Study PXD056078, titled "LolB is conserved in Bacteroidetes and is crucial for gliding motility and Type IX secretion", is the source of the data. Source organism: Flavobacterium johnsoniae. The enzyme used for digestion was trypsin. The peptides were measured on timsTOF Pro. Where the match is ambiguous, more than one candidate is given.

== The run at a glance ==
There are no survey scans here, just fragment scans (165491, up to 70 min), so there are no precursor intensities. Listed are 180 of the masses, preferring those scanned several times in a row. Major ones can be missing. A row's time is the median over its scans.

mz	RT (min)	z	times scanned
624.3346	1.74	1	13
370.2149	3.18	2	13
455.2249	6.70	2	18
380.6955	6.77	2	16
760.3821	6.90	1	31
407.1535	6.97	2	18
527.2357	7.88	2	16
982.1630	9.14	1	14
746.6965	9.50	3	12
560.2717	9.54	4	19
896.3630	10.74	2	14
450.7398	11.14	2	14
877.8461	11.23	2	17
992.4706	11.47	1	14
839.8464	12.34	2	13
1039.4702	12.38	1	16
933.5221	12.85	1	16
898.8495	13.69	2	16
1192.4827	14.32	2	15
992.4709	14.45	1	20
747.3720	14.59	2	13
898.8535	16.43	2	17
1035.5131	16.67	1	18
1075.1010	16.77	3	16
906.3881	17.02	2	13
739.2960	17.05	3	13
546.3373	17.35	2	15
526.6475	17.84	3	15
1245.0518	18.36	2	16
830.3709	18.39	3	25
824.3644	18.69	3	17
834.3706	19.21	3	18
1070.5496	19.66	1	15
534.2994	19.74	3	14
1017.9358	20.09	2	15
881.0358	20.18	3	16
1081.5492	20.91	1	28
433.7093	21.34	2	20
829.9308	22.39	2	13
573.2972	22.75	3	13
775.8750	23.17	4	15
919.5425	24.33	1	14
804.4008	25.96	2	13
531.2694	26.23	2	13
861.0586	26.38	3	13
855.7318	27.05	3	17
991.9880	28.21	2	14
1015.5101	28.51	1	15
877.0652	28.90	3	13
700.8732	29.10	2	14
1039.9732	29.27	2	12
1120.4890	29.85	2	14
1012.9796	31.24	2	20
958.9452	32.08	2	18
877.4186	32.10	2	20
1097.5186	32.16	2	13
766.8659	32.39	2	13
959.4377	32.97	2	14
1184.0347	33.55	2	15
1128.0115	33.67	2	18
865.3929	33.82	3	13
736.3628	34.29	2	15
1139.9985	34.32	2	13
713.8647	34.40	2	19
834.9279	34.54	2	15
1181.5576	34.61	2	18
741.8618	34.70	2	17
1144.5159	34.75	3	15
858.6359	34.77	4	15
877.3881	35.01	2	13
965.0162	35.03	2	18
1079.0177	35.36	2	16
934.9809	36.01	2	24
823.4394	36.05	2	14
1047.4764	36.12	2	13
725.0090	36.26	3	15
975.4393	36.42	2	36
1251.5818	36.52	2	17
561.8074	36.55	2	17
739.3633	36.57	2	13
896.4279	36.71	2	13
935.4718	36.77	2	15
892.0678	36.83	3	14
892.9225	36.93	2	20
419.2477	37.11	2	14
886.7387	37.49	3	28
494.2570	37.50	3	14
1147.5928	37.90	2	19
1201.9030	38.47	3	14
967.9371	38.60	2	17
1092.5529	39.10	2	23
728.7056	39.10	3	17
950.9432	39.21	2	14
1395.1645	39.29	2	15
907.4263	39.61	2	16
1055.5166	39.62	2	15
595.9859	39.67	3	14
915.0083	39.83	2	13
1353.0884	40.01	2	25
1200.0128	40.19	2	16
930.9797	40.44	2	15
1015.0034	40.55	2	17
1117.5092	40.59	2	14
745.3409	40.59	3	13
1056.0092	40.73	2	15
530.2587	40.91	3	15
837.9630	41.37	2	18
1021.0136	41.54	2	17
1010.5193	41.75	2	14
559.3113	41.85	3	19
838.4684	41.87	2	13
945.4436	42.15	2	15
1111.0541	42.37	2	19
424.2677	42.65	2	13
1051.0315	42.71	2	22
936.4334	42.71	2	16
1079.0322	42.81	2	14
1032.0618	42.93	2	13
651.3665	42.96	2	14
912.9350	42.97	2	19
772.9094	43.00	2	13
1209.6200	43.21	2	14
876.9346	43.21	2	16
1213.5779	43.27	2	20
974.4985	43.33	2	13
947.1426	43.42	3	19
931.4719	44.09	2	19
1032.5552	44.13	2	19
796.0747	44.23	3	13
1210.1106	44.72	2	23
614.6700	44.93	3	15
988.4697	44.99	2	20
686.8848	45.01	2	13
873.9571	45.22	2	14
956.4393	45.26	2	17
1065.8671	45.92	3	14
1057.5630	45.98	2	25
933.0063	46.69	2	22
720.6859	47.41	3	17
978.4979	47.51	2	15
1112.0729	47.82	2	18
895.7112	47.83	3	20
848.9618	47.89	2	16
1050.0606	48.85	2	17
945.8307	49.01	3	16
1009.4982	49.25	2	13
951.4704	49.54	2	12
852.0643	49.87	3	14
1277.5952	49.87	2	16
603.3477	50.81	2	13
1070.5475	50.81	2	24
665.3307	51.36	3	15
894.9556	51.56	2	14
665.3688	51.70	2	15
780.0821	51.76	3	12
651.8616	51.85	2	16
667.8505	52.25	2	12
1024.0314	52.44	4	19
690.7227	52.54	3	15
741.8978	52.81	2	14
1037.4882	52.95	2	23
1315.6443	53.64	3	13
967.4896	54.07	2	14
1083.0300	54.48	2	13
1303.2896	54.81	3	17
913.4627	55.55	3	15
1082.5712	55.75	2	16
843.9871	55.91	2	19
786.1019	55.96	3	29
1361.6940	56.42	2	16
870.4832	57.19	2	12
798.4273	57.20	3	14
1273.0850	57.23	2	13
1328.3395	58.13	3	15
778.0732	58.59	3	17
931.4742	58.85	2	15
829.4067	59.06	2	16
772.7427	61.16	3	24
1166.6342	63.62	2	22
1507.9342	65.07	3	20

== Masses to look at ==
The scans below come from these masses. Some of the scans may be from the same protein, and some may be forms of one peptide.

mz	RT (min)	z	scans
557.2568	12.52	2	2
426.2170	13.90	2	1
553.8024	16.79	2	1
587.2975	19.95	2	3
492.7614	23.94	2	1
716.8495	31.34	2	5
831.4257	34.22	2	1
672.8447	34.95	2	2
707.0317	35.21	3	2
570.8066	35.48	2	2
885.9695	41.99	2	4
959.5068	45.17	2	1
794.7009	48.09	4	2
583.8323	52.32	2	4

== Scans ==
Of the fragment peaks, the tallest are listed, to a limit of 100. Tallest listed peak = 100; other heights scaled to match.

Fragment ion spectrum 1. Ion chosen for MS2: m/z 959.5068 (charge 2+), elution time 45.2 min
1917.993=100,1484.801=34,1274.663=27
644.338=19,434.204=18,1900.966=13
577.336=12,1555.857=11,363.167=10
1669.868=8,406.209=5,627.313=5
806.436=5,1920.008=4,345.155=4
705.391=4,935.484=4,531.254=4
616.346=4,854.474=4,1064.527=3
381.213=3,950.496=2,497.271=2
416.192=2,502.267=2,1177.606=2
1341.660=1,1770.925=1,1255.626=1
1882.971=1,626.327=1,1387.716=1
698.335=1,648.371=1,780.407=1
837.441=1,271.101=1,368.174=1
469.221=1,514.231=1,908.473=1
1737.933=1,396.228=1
Ranked matches:
* FTNAPLPLEETGAPVSFK, 99%
Annotation: y3 (381.213) | y5 (577.336) | y6 (648.371) | y7 (705.391) | y8 (806.436) | y9 (935.484) | y10 (1064.527) | y11 (1177.606) | y12 (1274.663) | y14 (1484.801) | y15 (1555.857) | y16 (1669.868) | y17 (1770.925) | b3 (363.167) | b4 (434.204) | b5 (531.254) | b6 (644.338) | b8 (854.474) | b13 (1341.660) | b3-H2O (345.155) | b4-H2O (416.192) | b5-NH3 (514.231) | b6-H2O (626.327) | b6-NH3 (627.313) | b8-NH3 (837.441) | a4 (406.209) | a6 (616.346) | precursor-H2O++ (950.496) | precursor (1917.993)

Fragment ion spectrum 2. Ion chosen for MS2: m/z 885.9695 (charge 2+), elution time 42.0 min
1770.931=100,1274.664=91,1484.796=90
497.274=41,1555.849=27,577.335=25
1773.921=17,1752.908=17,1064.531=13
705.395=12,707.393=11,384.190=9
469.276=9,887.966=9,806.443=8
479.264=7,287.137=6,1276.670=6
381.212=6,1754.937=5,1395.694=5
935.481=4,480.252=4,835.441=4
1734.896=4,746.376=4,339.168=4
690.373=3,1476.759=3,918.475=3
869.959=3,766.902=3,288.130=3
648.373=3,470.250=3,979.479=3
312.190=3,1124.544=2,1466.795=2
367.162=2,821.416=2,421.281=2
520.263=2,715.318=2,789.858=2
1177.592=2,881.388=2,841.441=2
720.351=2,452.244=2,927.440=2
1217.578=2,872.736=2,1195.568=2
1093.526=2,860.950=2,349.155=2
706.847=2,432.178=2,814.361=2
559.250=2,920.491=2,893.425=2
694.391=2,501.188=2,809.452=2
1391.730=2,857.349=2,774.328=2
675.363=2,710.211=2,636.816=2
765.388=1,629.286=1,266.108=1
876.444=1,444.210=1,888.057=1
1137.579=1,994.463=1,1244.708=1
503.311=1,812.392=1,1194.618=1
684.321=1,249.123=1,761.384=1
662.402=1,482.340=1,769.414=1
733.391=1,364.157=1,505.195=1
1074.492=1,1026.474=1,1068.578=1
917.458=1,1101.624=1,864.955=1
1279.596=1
Relative to scan 1, the neutral mass is about 147.07 Da lighter. Shared peaks include that scan's y7, y8, y9, y10, y11, y12, y14 and y15. Shifted by that mass: that scan's b4 to 287.137 (b3 here), b5 to 384.190 (b4 here), b6 to 497.274 (b5 here).
Ranked matches:
* TNAPLPLEETGAPVSFK, 99%
Annotation: y3 (381.212) | y5 (577.335) | y6 (648.373) | y7 (705.395) | y8 (806.443) | y9 (935.481) | y10 (1064.531) | y11 (1177.592) | y12 (1274.664) | y14 (1484.796) | y15 (1555.849) | y16++ (835.441) | b3 (287.137) | b4 (384.190) | b5 (497.274) | b12 (1194.618) | y9-H2O (917.458) | y9-NH3 (918.475) | y14-H2O (1466.795) | y15-H2O++ (769.414) | b4-NH3 (367.162) | b5-H2O (479.264) | b5-NH3 (480.252) | b7-NH3 (690.373) | a5 (469.276) | precursor (1770.931) | PLPL internal (421.281)

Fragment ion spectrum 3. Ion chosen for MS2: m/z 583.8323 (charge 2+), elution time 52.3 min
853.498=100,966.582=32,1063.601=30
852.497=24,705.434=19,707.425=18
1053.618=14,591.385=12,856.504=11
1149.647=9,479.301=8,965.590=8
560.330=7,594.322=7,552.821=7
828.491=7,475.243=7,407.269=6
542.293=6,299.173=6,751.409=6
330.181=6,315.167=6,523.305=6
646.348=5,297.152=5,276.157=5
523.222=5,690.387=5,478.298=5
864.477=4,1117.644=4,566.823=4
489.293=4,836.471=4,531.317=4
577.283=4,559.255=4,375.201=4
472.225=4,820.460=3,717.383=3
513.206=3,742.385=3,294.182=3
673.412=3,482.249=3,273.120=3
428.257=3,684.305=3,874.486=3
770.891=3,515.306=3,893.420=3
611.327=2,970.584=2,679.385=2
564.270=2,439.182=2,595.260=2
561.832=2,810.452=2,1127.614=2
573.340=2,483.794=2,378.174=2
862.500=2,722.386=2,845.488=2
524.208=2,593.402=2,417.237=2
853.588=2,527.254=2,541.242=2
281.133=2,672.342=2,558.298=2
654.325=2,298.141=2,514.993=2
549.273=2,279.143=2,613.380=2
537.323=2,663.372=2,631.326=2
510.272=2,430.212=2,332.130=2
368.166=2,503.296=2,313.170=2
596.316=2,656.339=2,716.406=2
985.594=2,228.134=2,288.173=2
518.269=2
Ranked matches:
* NSIFNIALFK, 99%
Annotation: y2 (294.182) | y3 (407.269) | y4 (478.298) | y5 (591.385) | y6 (705.434) | y7 (852.497) | y8 (965.590) | b3 (315.167) | b3-H2O (297.152) | b3-NH3 (298.141) | b5-NH3 (559.255) | b6-NH3 (672.342) | b7-H2O (742.385)

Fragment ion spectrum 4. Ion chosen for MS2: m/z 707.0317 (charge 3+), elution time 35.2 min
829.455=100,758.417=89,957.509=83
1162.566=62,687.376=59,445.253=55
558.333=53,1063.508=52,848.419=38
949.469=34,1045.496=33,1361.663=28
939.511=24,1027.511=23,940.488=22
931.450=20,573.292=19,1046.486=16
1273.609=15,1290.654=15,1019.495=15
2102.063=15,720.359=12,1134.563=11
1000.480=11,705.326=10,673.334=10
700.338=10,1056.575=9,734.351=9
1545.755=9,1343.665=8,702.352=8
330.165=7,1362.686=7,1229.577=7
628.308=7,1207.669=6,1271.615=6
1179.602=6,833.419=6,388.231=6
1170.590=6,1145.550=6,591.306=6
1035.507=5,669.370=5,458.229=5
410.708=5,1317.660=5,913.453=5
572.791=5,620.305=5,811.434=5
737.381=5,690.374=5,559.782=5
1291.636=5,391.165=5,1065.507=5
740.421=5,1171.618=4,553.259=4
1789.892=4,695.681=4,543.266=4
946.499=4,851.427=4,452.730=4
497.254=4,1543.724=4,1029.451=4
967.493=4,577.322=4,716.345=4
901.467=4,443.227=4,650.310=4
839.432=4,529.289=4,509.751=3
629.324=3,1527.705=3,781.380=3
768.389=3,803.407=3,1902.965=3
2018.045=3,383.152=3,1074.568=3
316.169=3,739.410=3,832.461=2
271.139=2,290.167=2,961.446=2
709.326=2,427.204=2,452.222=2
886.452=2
Ranked matches:
* TDIKDFQTNVQAAELGVNR, 99%
Annotation: y3 (388.231) | y4 (445.253) | y5 (558.333) | y6 (687.376) | y7 (758.417) | y8 (829.455) | y9 (957.509) | y10 (1056.575) | y16 (1789.892) | y18 (2018.045) | b3 (330.165) | b5 (573.292) | b6 (720.359) | b7 (848.419) | b8 (949.469) | b9 (1063.508) | b10 (1162.566) | b11 (1290.654) | b12 (1361.663) | b14++ (781.380) | y6-H2O (669.370) | y8-H2O (811.434) | y9-H2O (939.511) | y9-NH3 (940.488) | y16-H2O++ (886.452) | b6-H2O (702.352) | b8-H2O (931.450) | b9-H2O (1045.496) | b9-NH3 (1046.486) | b10-NH3 (1145.550) | b10-H2O++ (572.791) | b11-NH3 (1273.609) | b12-H2O (1343.665) | b14-H2O (1543.724) | a9 (1035.507) | QAA internal (271.139) | DFQ internal (391.165) | QTNV internal (443.227)

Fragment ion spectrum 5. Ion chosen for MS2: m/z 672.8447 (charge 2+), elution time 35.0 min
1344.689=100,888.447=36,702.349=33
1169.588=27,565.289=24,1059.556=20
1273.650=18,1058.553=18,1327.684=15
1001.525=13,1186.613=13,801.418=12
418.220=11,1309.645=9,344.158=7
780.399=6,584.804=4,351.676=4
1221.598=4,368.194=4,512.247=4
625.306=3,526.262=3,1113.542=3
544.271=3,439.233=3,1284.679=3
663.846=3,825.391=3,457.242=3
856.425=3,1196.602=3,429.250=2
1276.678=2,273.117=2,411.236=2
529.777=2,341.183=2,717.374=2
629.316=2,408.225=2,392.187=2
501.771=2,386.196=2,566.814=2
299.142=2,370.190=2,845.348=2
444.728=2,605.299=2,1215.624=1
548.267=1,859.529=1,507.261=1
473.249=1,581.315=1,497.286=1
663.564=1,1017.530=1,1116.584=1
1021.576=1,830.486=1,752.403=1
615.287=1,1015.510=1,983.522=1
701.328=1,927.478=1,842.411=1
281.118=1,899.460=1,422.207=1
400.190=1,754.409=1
Ranked matches:
* ASQGLSVHFWGR, 99%
Annotation: y3 (418.220) | y4 (565.289) | y5 (702.349) | y6 (801.418) | y7 (888.447) | y7++ (444.728) | y8 (1001.525) | y9 (1058.553) | y9++ (529.777) | y10 (1186.613) | y11 (1273.650) | b4 (344.158) | b5 (457.242) | b6 (544.271) | b8 (780.399) | b9 (927.478) | b10 (1113.542) | y4-NH3 (548.267) | y8-H2O (983.522) | y10-NH3 (1169.588) | y10-H2O++ (584.804) | b5-H2O (439.233) | b6-H2O (526.262) | a8 (752.403) | precursor-H2O++ (663.846) | precursor (1344.689) | y9 13C (1059.556)

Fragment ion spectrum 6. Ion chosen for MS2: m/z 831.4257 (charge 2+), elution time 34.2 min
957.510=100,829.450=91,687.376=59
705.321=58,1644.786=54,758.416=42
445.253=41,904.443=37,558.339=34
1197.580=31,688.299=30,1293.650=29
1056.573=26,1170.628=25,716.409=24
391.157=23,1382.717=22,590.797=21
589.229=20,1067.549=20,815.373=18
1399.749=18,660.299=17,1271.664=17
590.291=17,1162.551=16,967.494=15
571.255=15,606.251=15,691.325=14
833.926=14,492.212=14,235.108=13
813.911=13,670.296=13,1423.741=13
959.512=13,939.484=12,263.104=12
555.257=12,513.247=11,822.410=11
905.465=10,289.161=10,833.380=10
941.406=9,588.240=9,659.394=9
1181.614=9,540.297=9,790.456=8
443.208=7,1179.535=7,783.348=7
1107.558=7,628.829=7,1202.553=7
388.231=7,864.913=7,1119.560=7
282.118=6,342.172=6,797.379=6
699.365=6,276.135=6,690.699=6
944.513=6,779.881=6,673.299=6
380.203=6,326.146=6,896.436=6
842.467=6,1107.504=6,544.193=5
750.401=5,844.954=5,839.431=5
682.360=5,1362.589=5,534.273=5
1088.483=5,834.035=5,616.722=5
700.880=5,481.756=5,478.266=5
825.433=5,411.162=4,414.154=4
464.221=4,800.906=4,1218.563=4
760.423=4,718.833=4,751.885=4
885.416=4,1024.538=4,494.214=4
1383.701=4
Compared with scan 4, this peptide measures about 457.24 Da lighter. The peaks in common include scan 4's y3, y4, y5, y6, y7, y8, y9 and y10. Moved by the same mass: scan 4's b10 to 705.321 (b6 here).
Ranked matches:
* DFQTNVQAAELGVNR, 90%
Annotation: y2 (289.161) | y3 (388.231) | y4 (445.253) | y5 (558.339) | y6 (687.376) | y7 (758.416) | y8 (829.450) | y9 (957.510) | y10 (1056.573) | y11 (1170.628) | y12 (1271.664) | y13 (1399.749) | b2 (263.104) | b3 (391.157) | b4 (492.212) | b5 (606.251) | b6 (705.321) | b7 (833.380) | y9-H2O (939.484) | y13-NH3 (1382.717) | b5-H2O (588.240) | b5-NH3 (589.229) | b6-NH3 (688.299) | b7-H2O (815.373) | a2 (235.108) | precursor-H2O++ (822.410) | FQ internal (276.135)
Likely interfering peptide: KDSIHTDDLATIIYTSGTTGRPK [z=3] - y7 (716.409) | b7 (797.379) | y10 (1067.549) | b11 (1197.580) | b13 (1423.741)

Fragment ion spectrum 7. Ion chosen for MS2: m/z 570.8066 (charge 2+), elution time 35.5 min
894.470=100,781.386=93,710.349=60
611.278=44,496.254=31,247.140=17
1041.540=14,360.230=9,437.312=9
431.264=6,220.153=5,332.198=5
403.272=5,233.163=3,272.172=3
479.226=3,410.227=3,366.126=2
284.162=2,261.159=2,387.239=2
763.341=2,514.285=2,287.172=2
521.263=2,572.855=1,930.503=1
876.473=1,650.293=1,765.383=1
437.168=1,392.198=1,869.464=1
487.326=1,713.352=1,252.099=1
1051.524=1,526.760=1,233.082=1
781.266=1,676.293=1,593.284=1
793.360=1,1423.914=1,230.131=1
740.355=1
Ranked matches:
* VFLAVDSYAR, 99%
Annotation: y4 (496.254) | y5 (611.278) | y6 (710.349) | y7 (781.386) | y8 (894.470) | y9 (1041.540) | b2 (247.140) | b3 (360.230) | b4 (431.264) | y3-NH3 (392.198) | y4-NH3 (479.226) | y8-H2O (876.473) | a4 (403.272) | FL internal (261.159) | FLA internal (332.198) | DSYA internal (437.168)

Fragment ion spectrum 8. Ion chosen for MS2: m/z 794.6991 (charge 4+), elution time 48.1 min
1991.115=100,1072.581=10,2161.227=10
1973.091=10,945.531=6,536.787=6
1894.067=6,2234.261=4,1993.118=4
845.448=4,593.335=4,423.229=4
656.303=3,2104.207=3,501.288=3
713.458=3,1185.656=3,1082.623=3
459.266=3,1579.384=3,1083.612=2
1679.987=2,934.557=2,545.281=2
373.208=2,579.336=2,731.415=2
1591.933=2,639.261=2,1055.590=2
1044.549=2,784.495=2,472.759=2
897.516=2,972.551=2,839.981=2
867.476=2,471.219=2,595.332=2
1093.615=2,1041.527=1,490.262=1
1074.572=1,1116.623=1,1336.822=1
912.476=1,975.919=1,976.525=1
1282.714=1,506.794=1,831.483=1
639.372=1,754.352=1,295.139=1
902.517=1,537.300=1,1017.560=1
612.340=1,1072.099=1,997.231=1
Ranked matches:
* SYKPVGVNVAGLPTNSAGQPLLDLAVIKPEK, 90%
Annotation: y3 (373.208) | y6 (713.458) | y7 (784.495) | y15 (1591.933) | y16++ (839.981) | y18 (1894.067) | y19 (1991.115) | y20 (2104.207) | y21 (2161.227) | y22++ (1116.623) | b7 (731.415) | b8 (845.448) | b8++ (423.229) | b9++ (472.759) | b11 (1072.581) | b11++ (536.787) | b12 (1185.656) | b12++ (593.335) | b13 (1282.714) | y16-NH3++ (831.483) | y19-H2O (1973.091) | y21-H2O++ (1072.099) | b19-NH3++ (912.476) | PTNSA internal (471.219)

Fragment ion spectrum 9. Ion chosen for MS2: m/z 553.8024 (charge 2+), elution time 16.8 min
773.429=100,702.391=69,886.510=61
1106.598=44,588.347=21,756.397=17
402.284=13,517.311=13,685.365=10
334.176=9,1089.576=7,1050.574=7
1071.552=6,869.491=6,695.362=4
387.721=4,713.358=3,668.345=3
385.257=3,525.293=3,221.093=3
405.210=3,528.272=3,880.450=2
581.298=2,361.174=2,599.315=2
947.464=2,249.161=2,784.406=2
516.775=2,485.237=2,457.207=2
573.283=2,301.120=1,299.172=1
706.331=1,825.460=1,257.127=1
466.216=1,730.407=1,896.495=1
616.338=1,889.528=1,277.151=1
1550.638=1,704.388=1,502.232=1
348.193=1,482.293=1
Ranked matches:
* GYLANADKVR, 99%
Annotation: y3 (402.284) | y4 (517.311) | y5 (588.347) | y6 (702.391) | y7 (773.429) | y8 (886.510) | y9++ (525.293) | b2 (221.093) | b3 (334.176) | b4 (405.210) | y3-NH3 (385.257) | y6-NH3 (685.365) | y7-NH3 (756.397) | y8-NH3 (869.491) | y9-NH3++ (516.775) | b5-NH3 (502.232) | precursor (1106.598) | ANA internal (257.127) | LAN internal (299.172) | YLA internal (348.193)

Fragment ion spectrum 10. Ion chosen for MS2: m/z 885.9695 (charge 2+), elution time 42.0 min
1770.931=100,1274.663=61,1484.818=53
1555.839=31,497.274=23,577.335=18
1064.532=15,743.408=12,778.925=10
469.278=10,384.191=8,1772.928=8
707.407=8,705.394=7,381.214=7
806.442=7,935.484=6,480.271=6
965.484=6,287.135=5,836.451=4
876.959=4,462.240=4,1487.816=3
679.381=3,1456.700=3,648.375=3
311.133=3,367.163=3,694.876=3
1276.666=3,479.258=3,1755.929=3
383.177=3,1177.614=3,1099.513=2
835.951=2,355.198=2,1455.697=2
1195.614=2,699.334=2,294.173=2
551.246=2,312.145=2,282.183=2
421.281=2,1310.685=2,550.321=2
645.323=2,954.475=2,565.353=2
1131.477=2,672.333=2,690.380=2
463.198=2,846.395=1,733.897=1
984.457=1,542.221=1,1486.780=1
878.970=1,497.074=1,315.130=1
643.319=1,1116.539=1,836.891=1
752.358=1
Same precursor as scan 2 and at about the same time. Shared peaks include scan 2's y7, y8, y9, y10, y11, y12, y14 and y15.
Ranked matches:
* TNAPLPLEETGAPVSFK, 99%
Annotation: y3 (381.214) | y5 (577.335) | y6 (648.375) | y7 (705.394) | y8 (806.442) | y9 (935.484) | y10 (1064.532) | y11 (1177.614) | y12 (1274.663) | y14 (1484.818) | y15 (1555.839) | b3 (287.135) | b4 (384.191) | b5 (497.274) | b7 (707.407) | b8 (836.451) | b9 (965.484) | y14-H2O++ (733.897) | b4-NH3 (367.163) | b5-H2O (479.258) | b7-NH3 (690.380) | a5 (469.278) | precursor-H2O++ (876.959) | precursor (1770.931) | APL internal (282.183) | APVS internal (355.198) | PLPL internal (421.281) | PLPLE internal (550.321)

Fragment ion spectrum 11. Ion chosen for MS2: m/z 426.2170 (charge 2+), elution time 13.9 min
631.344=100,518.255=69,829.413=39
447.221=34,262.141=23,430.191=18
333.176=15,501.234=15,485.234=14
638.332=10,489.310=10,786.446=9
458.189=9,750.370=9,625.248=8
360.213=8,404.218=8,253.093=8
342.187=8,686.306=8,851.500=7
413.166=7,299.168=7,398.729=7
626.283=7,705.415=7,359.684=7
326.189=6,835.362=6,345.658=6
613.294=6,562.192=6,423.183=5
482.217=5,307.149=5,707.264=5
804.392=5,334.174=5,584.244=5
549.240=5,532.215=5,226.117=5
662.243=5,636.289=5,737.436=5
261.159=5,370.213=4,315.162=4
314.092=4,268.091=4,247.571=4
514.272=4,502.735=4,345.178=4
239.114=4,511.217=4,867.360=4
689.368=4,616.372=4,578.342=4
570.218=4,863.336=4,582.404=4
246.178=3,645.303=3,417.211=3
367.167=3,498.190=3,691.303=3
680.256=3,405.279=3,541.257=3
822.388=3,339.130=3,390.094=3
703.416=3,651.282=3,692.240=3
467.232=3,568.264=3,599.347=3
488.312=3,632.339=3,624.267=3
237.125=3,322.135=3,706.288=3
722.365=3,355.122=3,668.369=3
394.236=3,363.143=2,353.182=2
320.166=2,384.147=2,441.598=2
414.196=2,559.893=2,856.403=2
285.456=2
Relative to scan 9, the neutral mass is about 255.17 Da lighter. Shared peaks include that scan's b3. Shifted by that mass: scan 9's y4 to 262.141 (y2 here), y5 to 333.176 (y3 here), y6 to 447.221 (y4 here), y7 to 518.255 (y5 here), y8 to 631.344 (y6 here).
Ranked matches:
* GYLANADK, 99%
Annotation: y2 (262.141) | y3 (333.176) | y4 (447.221) | y5 (518.255) | y6 (631.344) | b3 (334.174) | y3-H2O (315.162) | y4-NH3 (430.191) | y5-NH3 (501.234) | precursor-H2O++ (417.211)

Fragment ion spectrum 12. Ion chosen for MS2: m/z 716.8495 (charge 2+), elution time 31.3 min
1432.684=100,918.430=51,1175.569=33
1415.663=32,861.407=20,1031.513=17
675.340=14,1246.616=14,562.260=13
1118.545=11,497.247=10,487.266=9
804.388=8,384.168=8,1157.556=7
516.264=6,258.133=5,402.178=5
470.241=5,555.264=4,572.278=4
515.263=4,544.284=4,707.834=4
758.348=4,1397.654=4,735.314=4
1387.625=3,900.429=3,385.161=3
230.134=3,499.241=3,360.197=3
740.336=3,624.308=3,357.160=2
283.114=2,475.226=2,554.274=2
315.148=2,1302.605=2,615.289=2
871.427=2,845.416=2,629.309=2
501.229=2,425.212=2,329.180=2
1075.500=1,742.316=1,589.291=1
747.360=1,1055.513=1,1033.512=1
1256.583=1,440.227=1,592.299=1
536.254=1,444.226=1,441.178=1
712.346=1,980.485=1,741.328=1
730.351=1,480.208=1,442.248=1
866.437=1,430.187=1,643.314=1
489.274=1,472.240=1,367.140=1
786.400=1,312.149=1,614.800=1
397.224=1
Ranked matches:
* WAGSLGGELSDNAR, 99%
Annotation: y3 (360.197) | y4 (475.226) | y5 (562.260) | y6 (675.340) | y7 (804.388) | y8 (861.407) | y9 (918.430) | y10 (1031.513) | y10++ (516.264) | y11 (1118.545) | y12 (1175.569) | y13 (1246.616) | b3 (315.148) | b4 (402.178) | b5 (515.263) | b6 (572.278) | b7 (629.309) | b8 (758.348) | b9 (871.427) | y9-H2O (900.429) | y12-H2O (1157.556) | y13-H2O++ (614.800) | y13-NH3++ (615.289) | b4-H2O (384.168) | b5-H2O (497.247) | b6-H2O (554.274) | b8-H2O (740.336) | a5 (487.266) | a8 (730.351) | precursor-H2O++ (707.834) | precursor (1432.684) | AGSL internal (329.180)

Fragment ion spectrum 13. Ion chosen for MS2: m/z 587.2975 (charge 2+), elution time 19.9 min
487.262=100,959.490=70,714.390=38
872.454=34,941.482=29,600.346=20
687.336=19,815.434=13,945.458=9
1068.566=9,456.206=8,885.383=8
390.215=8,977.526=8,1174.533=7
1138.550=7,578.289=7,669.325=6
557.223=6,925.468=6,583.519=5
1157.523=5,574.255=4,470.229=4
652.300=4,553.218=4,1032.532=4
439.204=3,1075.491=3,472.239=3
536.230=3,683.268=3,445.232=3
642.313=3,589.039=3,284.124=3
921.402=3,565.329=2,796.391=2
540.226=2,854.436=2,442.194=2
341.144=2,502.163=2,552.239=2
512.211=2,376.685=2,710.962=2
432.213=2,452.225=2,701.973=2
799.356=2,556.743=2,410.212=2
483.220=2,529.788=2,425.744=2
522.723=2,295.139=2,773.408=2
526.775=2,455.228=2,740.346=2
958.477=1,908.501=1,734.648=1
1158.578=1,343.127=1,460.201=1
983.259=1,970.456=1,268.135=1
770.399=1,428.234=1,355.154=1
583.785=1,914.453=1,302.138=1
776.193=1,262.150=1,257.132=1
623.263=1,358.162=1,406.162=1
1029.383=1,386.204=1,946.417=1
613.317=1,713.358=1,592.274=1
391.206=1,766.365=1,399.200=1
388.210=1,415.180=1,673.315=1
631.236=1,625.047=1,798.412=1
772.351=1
Ranked matches:
* DVSGTNLPGASR, 99%
Annotation: y2 (262.150) | y4 (390.215) | y5 (487.262) | y6 (600.346) | y7 (714.390) | y8 (815.434) | y9 (872.454) | y10 (959.490) | y11++ (529.788) | b3 (302.138) | b5 (460.201) | b6 (574.255) | b7 (687.336) | y5-NH3 (470.229) | y8-NH3 (798.412) | y9-H2O (854.436) | y10-H2O (941.482) | b3-H2O (284.124) | b4-H2O (341.144) | b5-H2O (442.194) | b6-NH3 (557.223) | b7-H2O (669.325) | b8-H2O (766.365) | precursor-H2O++ (578.289) | GTNL internal (386.204)

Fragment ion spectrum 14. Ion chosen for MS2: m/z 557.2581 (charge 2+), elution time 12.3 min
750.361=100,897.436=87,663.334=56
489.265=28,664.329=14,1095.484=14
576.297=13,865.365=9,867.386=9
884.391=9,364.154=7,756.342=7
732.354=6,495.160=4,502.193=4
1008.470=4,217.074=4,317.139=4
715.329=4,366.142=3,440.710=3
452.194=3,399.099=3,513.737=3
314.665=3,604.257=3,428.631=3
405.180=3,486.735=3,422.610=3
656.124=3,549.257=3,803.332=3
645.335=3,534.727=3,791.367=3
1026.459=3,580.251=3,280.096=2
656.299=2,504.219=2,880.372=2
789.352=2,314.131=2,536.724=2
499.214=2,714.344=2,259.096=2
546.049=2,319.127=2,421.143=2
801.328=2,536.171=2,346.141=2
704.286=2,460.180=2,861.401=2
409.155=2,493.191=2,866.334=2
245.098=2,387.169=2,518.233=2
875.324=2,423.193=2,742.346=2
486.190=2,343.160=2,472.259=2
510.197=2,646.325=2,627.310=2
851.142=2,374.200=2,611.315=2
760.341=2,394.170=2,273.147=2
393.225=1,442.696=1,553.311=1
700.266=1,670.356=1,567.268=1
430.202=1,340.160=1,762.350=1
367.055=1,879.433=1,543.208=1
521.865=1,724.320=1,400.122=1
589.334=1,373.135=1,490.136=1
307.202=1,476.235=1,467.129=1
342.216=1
Ranked matches:
* SEFSSSPSASK, 99%
Annotation: y5 (489.265) | y6 (576.297) | y7 (663.334) | y8 (750.361) | y9 (897.436) | y10 (1026.459) | y10++ (513.737) | b3 (364.154) | b9 (880.372) | y4-H2O (374.200) | y8-H2O (732.354) | y9-H2O (879.433) | y9-NH3++ (440.710) | y10-H2O (1008.470) | b3-H2O (346.141) | b7-H2O (704.286) | SPSA internal (343.160)

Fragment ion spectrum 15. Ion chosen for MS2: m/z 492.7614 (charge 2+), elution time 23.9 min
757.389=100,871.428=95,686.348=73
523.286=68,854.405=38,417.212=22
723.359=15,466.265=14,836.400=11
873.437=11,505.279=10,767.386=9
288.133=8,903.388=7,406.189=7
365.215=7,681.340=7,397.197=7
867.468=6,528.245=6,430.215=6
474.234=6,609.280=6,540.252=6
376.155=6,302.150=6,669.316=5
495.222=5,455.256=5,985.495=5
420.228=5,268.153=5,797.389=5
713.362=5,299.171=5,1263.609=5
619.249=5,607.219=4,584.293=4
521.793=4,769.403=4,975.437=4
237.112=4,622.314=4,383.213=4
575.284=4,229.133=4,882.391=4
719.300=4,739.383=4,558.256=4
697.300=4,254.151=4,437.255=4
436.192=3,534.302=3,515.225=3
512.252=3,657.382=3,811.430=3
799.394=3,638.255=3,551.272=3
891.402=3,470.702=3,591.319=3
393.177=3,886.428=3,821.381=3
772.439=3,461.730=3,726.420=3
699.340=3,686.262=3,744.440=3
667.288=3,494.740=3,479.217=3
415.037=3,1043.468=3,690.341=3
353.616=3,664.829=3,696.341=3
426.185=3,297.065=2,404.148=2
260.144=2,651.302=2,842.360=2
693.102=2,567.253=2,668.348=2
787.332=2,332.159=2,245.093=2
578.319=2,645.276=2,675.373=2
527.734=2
Ranked matches:
* INAYGTFAK, 99%
Annotation: y3 (365.215) | y4 (466.265) | y5 (523.286) | y6 (686.348) | y7 (757.389) | y8 (871.428) | b3 (299.171) | y5-H2O (505.279) | y6-NH3 (669.316) | y7-H2O (739.383) | y8-NH3 (854.405) | b8-NH3 (821.381) | AYGT internal (393.177)

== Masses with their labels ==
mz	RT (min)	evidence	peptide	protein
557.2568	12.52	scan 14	SEFSSSPSASK	Iron complex outermembrane recepter protein (A0A1M5UDH3)
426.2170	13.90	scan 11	GYLANADK	Iron complex outermembrane recepter protein (A0A1M5UDH3)
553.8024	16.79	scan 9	GYLANADKVR	Iron complex outermembrane recepter protein (A0A1M5UDH3)
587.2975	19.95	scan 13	DVSGTNLPGASR	Iron complex outermembrane recepter protein (A0A1M5UDH3)
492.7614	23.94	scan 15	INAYGTFAK	Iron complex outermembrane recepter protein (A0A1M5UDH3)
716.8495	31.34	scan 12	WAGSLGGELSDNAR	Iron complex outermembrane recepter protein (A0A1M5UDH3)
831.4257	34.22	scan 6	DFQTNVQAAELGVNR	Iron complex outermembrane recepter protein (A0A1M5UDH3)
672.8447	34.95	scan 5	ASQGLSVHFWGR	Iron complex outermembrane recepter protein (A0A1M5UDH3)
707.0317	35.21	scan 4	TDIKDFQTNVQAAELGVNR	Iron complex outermembrane recepter protein (A0A1M5UDH3)
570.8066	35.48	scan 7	VFLAVDSYAR	Iron complex outermembrane recepter protein (A0A1M5UDH3)
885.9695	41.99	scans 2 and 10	TNAPLPLEETGAPVSFK	Iron complex outermembrane recepter protein (A0A1M5UDH3)
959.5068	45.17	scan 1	FTNAPLPLEETGAPVSFK	Iron complex outermembrane recepter protein (A0A1M5UDH3)
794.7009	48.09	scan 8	SYKPVGVNVAGLPTNSAGQPLLDLAVIKPEK	Iron complex outermembrane recepter protein (A0A1M5UDH3)
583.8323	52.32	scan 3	NSIFNIALFK	Iron complex outermembrane recepter protein (A0A1M5UDH3)

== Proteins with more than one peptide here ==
- Scans 1, 2, 3, 4, 5, 6, 7, 8, 9, 10, 11, 12, 13, 14 and 15: 14 peptides of Iron complex outermembrane recepter protein (SAMN05444388_113106, A0A1M5UDH3). These scans cover residues 585-624, 639-677, 709-752, 760-780 and 798-809 of its 848 residues.